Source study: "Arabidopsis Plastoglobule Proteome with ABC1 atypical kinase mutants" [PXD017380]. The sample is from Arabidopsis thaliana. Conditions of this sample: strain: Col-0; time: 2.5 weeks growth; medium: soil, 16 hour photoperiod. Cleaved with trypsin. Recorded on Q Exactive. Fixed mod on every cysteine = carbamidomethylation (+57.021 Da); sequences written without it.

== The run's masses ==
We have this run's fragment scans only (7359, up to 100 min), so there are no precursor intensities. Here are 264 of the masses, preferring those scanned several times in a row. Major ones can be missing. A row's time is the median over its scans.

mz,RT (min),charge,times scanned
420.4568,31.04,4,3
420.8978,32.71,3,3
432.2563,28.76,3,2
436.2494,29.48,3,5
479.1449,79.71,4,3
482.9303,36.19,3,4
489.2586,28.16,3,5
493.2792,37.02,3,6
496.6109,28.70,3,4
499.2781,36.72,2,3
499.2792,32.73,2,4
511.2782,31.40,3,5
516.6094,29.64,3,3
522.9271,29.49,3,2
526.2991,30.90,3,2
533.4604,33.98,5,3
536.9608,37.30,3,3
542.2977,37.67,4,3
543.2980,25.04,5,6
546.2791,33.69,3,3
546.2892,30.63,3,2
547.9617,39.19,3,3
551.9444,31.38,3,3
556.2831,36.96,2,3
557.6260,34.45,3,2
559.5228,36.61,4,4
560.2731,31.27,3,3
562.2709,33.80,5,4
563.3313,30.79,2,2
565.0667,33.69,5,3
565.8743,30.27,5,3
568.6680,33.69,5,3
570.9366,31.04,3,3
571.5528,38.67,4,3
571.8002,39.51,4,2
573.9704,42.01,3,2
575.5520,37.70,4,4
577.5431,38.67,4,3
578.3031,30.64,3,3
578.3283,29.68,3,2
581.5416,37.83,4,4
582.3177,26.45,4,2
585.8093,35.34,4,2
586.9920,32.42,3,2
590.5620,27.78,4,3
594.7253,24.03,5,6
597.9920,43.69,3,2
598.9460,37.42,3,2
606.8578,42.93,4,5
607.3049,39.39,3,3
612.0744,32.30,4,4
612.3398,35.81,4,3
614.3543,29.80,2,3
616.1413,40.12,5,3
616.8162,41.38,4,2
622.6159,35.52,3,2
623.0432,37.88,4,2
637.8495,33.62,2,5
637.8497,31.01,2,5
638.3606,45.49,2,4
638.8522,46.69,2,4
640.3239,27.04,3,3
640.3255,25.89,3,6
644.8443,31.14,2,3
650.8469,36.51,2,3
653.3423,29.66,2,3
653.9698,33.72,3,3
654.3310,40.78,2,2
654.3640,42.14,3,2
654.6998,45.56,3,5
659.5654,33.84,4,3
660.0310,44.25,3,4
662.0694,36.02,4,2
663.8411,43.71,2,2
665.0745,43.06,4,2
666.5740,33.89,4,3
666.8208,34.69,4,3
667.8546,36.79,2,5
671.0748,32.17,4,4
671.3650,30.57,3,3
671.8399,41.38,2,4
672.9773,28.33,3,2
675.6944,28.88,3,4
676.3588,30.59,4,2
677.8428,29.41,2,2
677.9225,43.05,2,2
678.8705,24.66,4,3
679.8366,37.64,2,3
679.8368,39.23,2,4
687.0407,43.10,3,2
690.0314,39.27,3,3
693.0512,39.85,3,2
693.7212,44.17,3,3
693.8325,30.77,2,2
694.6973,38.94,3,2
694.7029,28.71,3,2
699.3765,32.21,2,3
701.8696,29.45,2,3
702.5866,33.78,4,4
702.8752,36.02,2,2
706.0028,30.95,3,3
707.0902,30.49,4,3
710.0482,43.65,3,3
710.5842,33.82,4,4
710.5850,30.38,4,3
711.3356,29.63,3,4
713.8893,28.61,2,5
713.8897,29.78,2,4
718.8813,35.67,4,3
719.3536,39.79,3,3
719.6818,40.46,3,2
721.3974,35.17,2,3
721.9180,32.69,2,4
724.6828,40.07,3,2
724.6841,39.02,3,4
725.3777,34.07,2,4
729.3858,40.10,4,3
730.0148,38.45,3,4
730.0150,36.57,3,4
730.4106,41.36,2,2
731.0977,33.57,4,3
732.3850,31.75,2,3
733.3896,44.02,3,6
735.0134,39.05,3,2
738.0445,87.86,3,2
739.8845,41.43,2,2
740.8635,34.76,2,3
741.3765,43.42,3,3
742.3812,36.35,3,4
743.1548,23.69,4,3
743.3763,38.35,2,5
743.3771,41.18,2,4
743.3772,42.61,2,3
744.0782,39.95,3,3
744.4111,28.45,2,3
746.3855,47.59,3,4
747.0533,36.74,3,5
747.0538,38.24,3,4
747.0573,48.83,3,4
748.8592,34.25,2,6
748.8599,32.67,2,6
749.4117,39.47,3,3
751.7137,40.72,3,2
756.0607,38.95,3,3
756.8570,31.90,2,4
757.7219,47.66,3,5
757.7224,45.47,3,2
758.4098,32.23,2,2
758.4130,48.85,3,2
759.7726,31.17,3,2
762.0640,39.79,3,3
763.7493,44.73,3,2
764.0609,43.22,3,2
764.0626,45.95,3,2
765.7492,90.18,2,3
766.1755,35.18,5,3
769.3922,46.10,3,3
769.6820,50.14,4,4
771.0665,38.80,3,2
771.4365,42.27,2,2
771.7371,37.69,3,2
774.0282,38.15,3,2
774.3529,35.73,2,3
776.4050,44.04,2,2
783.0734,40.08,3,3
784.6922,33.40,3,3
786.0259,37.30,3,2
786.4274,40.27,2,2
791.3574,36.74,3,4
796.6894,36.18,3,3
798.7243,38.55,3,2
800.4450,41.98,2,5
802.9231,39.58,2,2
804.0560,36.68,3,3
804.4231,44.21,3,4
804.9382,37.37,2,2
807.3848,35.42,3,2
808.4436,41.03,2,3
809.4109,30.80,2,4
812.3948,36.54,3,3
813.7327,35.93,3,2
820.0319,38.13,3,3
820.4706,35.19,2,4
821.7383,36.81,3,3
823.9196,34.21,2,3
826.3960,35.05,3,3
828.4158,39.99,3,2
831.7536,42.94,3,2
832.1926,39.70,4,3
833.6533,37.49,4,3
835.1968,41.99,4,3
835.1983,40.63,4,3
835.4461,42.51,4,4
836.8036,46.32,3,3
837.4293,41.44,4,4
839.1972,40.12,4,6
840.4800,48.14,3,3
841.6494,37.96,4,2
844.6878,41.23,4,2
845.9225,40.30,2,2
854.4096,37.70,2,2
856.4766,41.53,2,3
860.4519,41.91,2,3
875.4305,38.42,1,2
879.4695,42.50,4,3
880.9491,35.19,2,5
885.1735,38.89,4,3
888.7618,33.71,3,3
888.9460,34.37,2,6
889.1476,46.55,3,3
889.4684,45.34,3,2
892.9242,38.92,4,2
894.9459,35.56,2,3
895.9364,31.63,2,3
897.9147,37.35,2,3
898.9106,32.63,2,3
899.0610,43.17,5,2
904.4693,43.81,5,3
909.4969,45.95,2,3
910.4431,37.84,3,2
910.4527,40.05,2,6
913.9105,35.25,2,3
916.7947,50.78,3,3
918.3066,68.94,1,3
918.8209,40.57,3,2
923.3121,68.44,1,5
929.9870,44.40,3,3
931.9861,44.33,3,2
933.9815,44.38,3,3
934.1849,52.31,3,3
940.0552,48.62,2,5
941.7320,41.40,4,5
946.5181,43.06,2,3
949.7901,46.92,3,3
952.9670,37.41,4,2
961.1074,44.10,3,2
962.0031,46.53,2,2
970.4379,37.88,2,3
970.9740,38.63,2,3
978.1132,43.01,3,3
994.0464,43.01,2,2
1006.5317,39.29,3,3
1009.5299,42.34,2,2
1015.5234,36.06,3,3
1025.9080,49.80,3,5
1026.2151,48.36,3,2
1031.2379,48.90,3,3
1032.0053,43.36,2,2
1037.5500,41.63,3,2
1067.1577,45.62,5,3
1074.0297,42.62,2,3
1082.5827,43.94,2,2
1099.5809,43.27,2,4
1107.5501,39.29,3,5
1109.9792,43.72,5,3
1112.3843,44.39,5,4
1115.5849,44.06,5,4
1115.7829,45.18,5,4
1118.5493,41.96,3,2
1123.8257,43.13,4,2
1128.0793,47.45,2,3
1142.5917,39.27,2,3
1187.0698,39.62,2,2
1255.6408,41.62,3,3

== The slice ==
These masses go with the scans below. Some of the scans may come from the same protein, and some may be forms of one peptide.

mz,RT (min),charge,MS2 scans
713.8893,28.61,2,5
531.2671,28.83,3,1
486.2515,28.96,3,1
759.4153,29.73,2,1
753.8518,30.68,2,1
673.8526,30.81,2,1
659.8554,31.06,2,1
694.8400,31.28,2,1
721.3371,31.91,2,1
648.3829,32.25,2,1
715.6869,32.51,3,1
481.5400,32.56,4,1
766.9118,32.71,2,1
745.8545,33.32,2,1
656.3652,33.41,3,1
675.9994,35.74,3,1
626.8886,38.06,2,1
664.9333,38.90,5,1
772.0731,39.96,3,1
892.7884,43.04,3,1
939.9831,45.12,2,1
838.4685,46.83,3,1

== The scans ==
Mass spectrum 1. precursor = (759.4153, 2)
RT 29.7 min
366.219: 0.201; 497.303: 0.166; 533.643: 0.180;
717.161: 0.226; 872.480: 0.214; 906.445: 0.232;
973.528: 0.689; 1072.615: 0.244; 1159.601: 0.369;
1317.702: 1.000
Possible identities:
- TVASSVTQQEVQLK - 90%
Source protein: Kinesin-like protein KIN-5D (KIN5D, Q9LZU5)
Fragment annotation: 872.48 y7, 973.53 y8, 1072.62 y9, 1317.70 y12

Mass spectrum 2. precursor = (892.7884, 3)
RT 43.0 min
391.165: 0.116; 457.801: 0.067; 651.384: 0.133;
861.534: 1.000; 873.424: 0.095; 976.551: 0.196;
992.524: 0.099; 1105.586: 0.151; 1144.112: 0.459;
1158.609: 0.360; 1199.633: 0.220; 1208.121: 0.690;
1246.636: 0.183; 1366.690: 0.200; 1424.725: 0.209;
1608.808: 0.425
Possible identities:
- NFEGGTVILHNAGNFEDPLSLYLR - 90%
Source protein: T6K12.12 protein (T6K12.12, Q9M8Y2)
Fragment annotation: 391.17 b3, 651.38 y5, 861.53 y7, 873.42 y15++, 976.55 y8, 1105.59 y9, 1208.12 y22++, 1366.69 y11, 1608.81 y14

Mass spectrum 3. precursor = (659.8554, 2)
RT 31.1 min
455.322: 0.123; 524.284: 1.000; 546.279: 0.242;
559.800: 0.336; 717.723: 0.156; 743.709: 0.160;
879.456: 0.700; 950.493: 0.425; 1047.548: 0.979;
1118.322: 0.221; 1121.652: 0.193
Possible identities:
- SIAPAGYLTNPSK - 90%
Source protein: NAD kinase 2, chloroplastic (NADK2, Q9C5W3)
Fragment annotation: 524.28 y10++, 546.28 y5, 559.80 y11++, 879.46 y8, 950.49 y9, 1047.55 y10

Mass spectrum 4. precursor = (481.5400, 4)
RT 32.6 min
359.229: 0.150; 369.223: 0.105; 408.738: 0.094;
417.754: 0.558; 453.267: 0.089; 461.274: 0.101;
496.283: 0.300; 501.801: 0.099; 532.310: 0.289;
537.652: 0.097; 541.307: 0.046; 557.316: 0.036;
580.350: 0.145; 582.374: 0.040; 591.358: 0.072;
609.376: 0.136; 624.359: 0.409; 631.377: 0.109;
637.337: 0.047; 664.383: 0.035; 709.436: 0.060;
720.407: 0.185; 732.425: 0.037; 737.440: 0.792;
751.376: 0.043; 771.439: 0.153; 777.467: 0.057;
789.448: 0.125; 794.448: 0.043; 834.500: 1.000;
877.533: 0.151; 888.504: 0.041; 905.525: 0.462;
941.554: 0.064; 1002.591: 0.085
Possible identities:
- AIQLRPLEPAPIQHLAR - 99%
Source protein: 110 kDa U5 small nuclear ribonucleoprotein component CLO (CLO, Q9LNC5) (or a close relative)
Fragment annotation: 369.22 y6++, 417.75 y7++, 453.27 y8++, 461.27 b8++, 501.80 y9++, 537.65 y14+++, 557.32 y10-H2O++, 580.35 y15+++, 582.37 b5, 624.36 y5, 720.41 y6-NH3, 737.44 y6, 834.50 y7, 888.50 y8-NH3, 905.53 y8, 1002.59 y9

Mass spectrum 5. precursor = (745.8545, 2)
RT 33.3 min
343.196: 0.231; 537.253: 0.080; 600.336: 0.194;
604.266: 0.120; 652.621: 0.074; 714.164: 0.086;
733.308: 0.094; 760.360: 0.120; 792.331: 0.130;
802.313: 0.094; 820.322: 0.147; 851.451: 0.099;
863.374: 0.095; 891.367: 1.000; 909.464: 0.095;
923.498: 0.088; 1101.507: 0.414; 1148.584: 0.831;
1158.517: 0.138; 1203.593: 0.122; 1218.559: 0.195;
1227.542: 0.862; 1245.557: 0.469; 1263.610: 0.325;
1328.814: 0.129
Possible identities:
- SAEYMTHAPLGSLN - 99%
Source protein: Photosystem II CP43 reaction center protein (psbC, P56778)
Fragment annotation: 600.34 y6, 792.33 a7, 802.31 b7-H2O, 820.32 b7, 863.37 a8, 891.37 b8, 909.46 y9, 1101.51 b10, 1158.52 b11, 1203.59 y11, 1227.54 b12-H2O, 1245.56 b12

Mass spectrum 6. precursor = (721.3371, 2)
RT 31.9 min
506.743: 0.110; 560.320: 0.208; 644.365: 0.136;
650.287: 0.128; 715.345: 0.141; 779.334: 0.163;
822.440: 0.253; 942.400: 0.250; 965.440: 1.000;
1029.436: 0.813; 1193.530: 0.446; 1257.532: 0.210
Possible identities:
- ALDISYEM(ox)EAAGR - 90%
Source protein: T6K12.12 protein (T6K12.12, Q9M8Y2)
Fragment annotation: 650.29 y6, 779.33 y7, 942.40 y8, 1029.44 y9, 1257.53 y11

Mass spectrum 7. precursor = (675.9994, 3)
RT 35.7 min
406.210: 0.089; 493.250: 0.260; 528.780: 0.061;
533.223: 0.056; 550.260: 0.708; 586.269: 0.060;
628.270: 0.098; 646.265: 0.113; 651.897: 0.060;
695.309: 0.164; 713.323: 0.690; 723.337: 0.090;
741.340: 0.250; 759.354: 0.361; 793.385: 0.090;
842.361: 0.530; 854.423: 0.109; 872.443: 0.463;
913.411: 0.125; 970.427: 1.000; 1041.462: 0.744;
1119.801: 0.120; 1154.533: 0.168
Possible identities:
- TAEQDTIILAGAEYGSGSSR - 99%
Source protein: Aconitate hydratase 2, mitochondrial (ACO2, Q94A28)
Fragment annotation: 406.21 y4, 533.22 y6-NH3, 550.26 y6, 628.27 b6-H2O, 646.27 b6, 695.31 y7-H2O, 713.32 y7, 741.34 b7-H2O, 759.35 b7, 842.36 y8, 854.42 b8-H2O, 872.44 b8, 913.41 y9, 970.43 y10, 1041.46 y11, 1154.53 y12

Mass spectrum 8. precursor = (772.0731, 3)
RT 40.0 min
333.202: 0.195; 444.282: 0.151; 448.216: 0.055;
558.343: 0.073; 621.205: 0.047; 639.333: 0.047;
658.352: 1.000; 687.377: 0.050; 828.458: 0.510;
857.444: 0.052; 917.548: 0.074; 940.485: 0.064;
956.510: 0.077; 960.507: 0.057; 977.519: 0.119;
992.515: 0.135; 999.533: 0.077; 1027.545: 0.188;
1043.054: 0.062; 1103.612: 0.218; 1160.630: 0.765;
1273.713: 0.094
Possible identities:
- MVVSELKEELEAQGLPIDGTR - 90%
Source protein: T6K12.12 protein (T6K12.12, Q9M8Y2)
Fragment annotation: 448.22 y4, 658.35 y6, 828.46 y8, 940.49 y17-H2O++, 956.51 y9, 1027.55 y10
Likely also present: VGLIGGEFIVNPTVK, 2+, precursor 771.95. Ions: 444.28 y4, 917.55 y8, 1103.61 y10, 1160.63 y11, 1273.71 y12

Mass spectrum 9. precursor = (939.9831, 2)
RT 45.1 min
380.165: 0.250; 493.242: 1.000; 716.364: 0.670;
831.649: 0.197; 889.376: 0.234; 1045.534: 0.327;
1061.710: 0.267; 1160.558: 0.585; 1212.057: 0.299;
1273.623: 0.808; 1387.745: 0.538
Possible identities:
- (pyro)-QGPNILLDDTLPTEVDR - 90%
Source protein: 110 kDa U5 small nuclear ribonucleoprotein component CLO (CLO, Q9LNC5)
Fragment annotation: 380.17 b4, 493.24 b5, 716.36 y6, 1045.53 y9, 1160.56 y10, 1273.62 y11

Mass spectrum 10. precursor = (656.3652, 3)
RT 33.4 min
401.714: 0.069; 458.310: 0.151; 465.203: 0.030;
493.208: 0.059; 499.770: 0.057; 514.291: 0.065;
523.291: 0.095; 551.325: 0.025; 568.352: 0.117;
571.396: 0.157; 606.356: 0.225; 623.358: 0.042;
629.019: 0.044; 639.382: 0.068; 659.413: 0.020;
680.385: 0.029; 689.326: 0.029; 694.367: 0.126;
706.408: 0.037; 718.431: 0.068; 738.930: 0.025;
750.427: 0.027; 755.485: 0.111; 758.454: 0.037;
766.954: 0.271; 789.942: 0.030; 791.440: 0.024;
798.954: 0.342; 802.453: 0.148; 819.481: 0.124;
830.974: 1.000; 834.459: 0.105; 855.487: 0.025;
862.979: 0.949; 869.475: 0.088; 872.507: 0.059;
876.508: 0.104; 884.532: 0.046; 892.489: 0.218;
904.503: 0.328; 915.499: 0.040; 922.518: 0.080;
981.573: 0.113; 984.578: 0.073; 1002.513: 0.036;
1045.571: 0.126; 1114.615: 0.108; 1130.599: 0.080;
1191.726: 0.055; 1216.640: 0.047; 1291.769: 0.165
Possible identities:
- ELGAGQRPLPETM(ox)IALVR - 99%
Source protein: T6K12.12 protein (T6K12.12, Q9M8Y2)
Fragment annotation: 458.31 y4, 514.29 y9-H2O++, 523.29 y9++, 571.40 y5, 694.37 b7-H2O, 706.41 y12++, 718.43 y6, 755.49 y7-CH4SO, 766.95 y14-CH4SO++, 789.94 y14-H2O++, 798.95 y14++, 802.45 y7-NH3, 819.48 y7, 834.46 y15++, 862.98 y16++, 904.50 b9-H2O, 922.52 b9, 981.57 y9-CH4SO, 1045.57 y9, 1130.60 b11-H2O

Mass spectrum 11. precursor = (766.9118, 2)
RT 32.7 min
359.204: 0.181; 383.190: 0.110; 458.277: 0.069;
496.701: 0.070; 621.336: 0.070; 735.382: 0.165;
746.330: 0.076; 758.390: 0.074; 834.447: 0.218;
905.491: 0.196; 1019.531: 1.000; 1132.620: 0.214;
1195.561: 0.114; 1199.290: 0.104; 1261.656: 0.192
Possible identities:
- VATEINAVNYVSPR - 99%
Source protein: Photosystem II CP43 reaction center protein (psbC, P56778)
Fragment annotation: 359.20 y3, 383.19 b4-H2O, 458.28 y4, 621.34 y5, 735.38 y6, 758.39 prec-NH3++, 834.45 y7, 905.49 y8, 1019.53 y9, 1132.62 y10, 1261.66 b12

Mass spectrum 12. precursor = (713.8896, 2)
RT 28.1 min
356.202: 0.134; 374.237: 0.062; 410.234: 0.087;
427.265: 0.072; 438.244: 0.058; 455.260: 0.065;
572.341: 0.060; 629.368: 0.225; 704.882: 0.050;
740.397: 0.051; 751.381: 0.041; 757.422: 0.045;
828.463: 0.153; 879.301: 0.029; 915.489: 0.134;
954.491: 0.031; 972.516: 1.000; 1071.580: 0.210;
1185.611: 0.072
Possible identities:
- LGANVGSAQGPTGLGK - 99%
Source protein: Photosystem II CP43 reaction center protein (psbC, P56778)
Fragment annotation: 374.24 y4, 427.27 a5, 455.26 b5, 572.34 y6, 629.37 y7, 704.88 prec-H2O++, 740.40 y8-NH3, 757.42 y8, 828.46 y9, 915.49 y10, 954.49 y11-H2O, 972.52 y11, 1071.58 y12, 1185.61 y13

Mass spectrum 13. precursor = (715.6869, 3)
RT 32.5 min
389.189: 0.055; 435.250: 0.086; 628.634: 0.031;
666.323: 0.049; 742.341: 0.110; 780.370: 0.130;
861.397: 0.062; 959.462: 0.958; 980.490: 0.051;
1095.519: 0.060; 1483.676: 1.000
Possible identities:
- NLPVTHPQYDSLNNTFER - 90%
Source protein: Uncharacterized protein (At5g28740, A0A178ULT4)
Fragment annotation: 666.32 y5, 742.34 y12++, 780.37 y6, 861.40 y14++, 959.46 y16++, 980.49 y8, 1095.52 y9, 1483.68 y12

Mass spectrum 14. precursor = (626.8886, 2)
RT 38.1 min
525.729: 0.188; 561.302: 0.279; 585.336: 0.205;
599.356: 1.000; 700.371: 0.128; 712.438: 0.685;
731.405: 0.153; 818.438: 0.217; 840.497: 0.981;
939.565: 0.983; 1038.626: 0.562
Possible identities:
- ITVVQIPIDVR - 99%
Source protein: NAD kinase 2, chloroplastic (NADK2, Q9C5W3)
Fragment annotation: 599.36 y5, 712.44 y6, 840.50 y7, 939.57 y8, 1038.63 y9

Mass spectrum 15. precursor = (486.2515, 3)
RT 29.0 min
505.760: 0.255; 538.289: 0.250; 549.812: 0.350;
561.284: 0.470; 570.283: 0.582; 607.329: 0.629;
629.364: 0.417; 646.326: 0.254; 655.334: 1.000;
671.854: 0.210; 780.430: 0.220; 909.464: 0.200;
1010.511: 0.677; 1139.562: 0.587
Possible identities:
- FGIETENKYEVK - 99%
Source protein: Jacalin-related lectin 5 (JAL5, Q9ZU23)
Fragment annotation: 505.76 y8++, 538.29 y4, 561.28 y9-H2O++, 570.28 y9++, 646.33 y11-H2O++, 655.33 y11++, 780.43 y6, 909.46 y7, 1010.51 y8, 1139.56 y9

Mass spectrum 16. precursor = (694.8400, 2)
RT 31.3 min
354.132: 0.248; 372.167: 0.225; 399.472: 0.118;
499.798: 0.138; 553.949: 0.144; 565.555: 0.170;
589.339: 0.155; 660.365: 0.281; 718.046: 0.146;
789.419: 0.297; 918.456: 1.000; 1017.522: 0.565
Possible identities:
- ENQVEEATELAR - 90%
Source protein: Pentatricopeptide repeat-containing protein At3g53700, chloroplastic (MEE40, Q9LFF1)
Fragment annotation: 589.34 y5, 660.37 y6, 789.42 y7, 918.46 y8, 1017.52 y9

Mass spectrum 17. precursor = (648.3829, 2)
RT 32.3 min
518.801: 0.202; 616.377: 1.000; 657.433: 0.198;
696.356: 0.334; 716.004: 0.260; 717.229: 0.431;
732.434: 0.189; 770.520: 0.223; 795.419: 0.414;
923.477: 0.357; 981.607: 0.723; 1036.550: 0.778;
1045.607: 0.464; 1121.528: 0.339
Possible identities:
- HLQM(ox)IGVQLLK - 99%
Source protein: T6K12.12 protein (T6K12.12, Q9M8Y2)
Fragment annotation: 616.38 prec-CH4SO++, 657.43 y6, 696.36 b6, 770.52 y7, 795.42 b7, 923.48 b8, 981.61 y9-CH4SO, 1036.55 b9, 1045.61 y9

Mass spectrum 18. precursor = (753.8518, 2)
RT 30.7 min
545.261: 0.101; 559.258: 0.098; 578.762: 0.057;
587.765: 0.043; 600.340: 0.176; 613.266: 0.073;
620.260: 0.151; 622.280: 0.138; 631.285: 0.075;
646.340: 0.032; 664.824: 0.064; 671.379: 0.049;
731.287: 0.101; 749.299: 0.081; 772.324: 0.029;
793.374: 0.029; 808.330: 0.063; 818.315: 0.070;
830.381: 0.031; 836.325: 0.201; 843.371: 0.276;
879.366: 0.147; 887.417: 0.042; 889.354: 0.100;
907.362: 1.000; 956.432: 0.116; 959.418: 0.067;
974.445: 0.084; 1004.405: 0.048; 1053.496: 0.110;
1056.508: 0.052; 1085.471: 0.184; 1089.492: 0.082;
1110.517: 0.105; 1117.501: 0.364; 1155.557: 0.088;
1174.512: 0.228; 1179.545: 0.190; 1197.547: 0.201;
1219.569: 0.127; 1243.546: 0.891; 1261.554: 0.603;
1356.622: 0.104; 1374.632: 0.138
Relative to scan 5, this peptide measures about 15.99 Da heavier. Recurring here: that scan's y6. Moved by the same mass: that scan's b7 to 836.33, b8 to 907.36, b10 to 1117.50, b11 to 1174.51, b12 to 1261.55.
Possible identities:
- SAEYM(ox)THAPLGSLN - 90%
- SAEYMTH(ox)APLGSLN - 5%
Source protein: Photosystem II CP43 reaction center protein (psbC, P56778)
Fragment annotation, assuming the first: 559.26 b10++, 578.76 b11-H2O++, 587.77 b11++, 600.34 y6, 622.28 b12-H2O++, 631.29 b12++, 671.38 y7, 772.32 b7-CH4SO, 808.33 a7, 818.32 b7-H2O, 836.33 b7, 879.37 a8, 889.35 b8-H2O, 907.36 b8, 1004.41 b9, 1053.50 b10-CH4SO, 1056.51 y10, 1110.52 b11-CH4SO, 1117.50 b10, 1174.51 b11, 1197.55 b12-CH4SO, 1219.57 y11, 1243.55 b12-H2O, 1261.55 b12, 1356.62 b13-H2O, 1374.63 b13

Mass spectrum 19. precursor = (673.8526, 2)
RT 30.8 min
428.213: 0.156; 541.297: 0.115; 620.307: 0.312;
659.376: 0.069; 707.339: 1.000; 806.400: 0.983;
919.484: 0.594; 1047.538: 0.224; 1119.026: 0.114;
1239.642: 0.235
Possible identities:
- LGEQLVSSAEGTR - 90%
Source protein: Dynamin-2B (DRP2B, Q9LQ55)
Fragment annotation: 428.21 b4, 541.30 b5, 620.31 y6, 707.34 y7, 806.40 y8, 919.48 y9, 1047.54 y10

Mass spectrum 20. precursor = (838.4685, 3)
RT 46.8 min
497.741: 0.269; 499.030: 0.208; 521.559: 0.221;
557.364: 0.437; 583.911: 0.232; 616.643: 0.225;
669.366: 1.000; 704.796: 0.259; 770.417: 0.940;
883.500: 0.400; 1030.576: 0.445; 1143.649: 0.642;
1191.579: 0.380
Possible identities:
- GISM(ox)SVAPLGAVSAILFITPSAPAAR - 60%
- something else - 40%
Source protein: HPP transmembrane region domain-containing protein (Q8LAK4), if the peptide is right
Fragment annotation: 669.37 y7, 770.42 y8, 883.50 y9, 1030.58 y10, 1143.65 y11

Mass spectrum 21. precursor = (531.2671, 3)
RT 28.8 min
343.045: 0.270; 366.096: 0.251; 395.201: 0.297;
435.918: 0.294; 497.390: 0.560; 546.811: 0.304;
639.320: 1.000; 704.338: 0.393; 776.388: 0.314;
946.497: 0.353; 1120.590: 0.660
Possible identities:
- ALSESTNLHPFM(ox)TK - 90%
Source protein: Phototropin-1 (PHOT1, O48963)
Fragment annotation: 395.20 y3, 639.32 y5, 704.34 y12++, 776.39 y6

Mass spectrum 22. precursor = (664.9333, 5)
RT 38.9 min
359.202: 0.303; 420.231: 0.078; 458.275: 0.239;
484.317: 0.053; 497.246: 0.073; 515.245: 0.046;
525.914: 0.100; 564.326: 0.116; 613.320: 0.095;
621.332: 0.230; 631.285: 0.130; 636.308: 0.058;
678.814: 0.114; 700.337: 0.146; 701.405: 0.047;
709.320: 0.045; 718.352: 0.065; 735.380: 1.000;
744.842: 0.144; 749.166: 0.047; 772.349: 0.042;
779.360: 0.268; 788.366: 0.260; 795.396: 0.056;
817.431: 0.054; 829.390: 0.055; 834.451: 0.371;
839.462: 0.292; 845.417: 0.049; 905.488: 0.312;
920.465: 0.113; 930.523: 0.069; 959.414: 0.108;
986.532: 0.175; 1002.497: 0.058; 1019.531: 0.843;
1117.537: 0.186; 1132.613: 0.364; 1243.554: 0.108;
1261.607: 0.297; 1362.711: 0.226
Compared with scan 11, the neutral mass is about 1787.82 Da heavier. Shared peaks include scan 11's y3, y4, y5, y6, y7, y8, y9 and y10.
Possible identities:
- SAEYM(ox)THAPLGSLNSVGGVATEINAVNYVSPR - 90%
Source protein: Photosystem II CP43 reaction center protein (psbC, P56778)
Fragment annotation: 359.20 y3, 458.28 y4, 621.33 y5, 631.29 b12++, 678.81 b13-H2O++, 718.35 y6-NH3, 735.38 y6, 744.84 b14++, 779.36 b15-H2O++, 788.37 b15++, 817.43 y7-NH3, 829.39 b16-NH3++, 834.45 y7, 905.49 y8, 1002.50 y9-NH3, 1019.53 y9, 1132.61 y10, 1243.55 b12-H2O, 1362.71 y12

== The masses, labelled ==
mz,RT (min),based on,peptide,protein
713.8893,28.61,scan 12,LGANVGSAQGPTGLGK,psbC
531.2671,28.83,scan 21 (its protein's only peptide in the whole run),ALSESTNLHPFM(ox)TK,PHOT1 (rests on one peptide)
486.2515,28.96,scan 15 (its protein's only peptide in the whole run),FGIETENKYEVK,JAL5 (rests on one peptide)
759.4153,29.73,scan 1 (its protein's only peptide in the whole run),TVASSVTQQEVQLK,KIN5D (rests on one peptide)
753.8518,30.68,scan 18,SAEYM(ox)THAPLGSLN (site uncertain),psbC
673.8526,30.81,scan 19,LGEQLVSSAEGTR,DRP2B
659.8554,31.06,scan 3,SIAPAGYLTNPSK,NADK2
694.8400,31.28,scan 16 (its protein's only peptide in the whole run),ENQVEEATELAR,MEE40 (rests on one peptide)
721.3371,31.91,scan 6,ALDISYEM(ox)EAAGR,T6K12.12
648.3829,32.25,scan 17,HLQM(ox)IGVQLLK,T6K12.12
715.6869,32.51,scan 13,NLPVTHPQYDSLNNTFER,Uncharacterized protein (A0A178ULT4)
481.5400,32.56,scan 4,AIQLRPLEPAPIQHLAR,CLO (or a close relative)
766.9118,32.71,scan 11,VATEINAVNYVSPR,psbC
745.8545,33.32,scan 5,SAEYMTHAPLGSLN,psbC
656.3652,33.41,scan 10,ELGAGQRPLPETM(ox)IALVR,T6K12.12
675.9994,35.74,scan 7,TAEQDTIILAGAEYGSGSSR,ACO2
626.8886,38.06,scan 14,ITVVQIPIDVR,NADK2
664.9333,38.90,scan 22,SAEYM(ox)THAPLGSLNSVGGVATEINAVNYVSPR,psbC
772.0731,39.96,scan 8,MVVSELKEELEAQGLPIDGTR,T6K12.12
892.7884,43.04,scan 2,NFEGGTVILHNAGNFEDPLSLYLR,T6K12.12
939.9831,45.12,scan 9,(pyro)-QGPNILLDDTLPTEVDR,CLO
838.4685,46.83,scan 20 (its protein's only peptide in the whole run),GISM(ox)SVAPLGAVSAILFITPSAPAAR (uncertain),"HPP transmembrane region domain-containing protein (Q8LAK4), if the peptide is right (rests on one peptide)"

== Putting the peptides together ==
- Scans 2, 6, 8, 10 and 17: 5 peptides of T6K12.12 protein (T6K12.12, Q9M8Y2). These scans cover residues 134-151, 231-243, 353-376, 540-560 and 703-713 of its 913 residues.
- Scans 3 and 14: 2 peptides of NAD kinase 2, chloroplastic (NADK2, Q9C5W3). These scans cover residues 323-333 and 481-493 of its 985 residues.
- Scans 4 and 9: 2 peptides of 110 kDa U5 small nuclear ribonucleoprotein component CLO (CLO, Q9LNC5). These scans cover residues 754-770 and 929-945 of its 987 residues. 1 of the peptides could also come from a close relative.
- Scans 5, 11, 12, 18 and 22: 4 peptides of Photosystem II CP43 reaction center protein (psbC, P56778). These scans cover residues 324-339 and 392-423 of its 473 residues.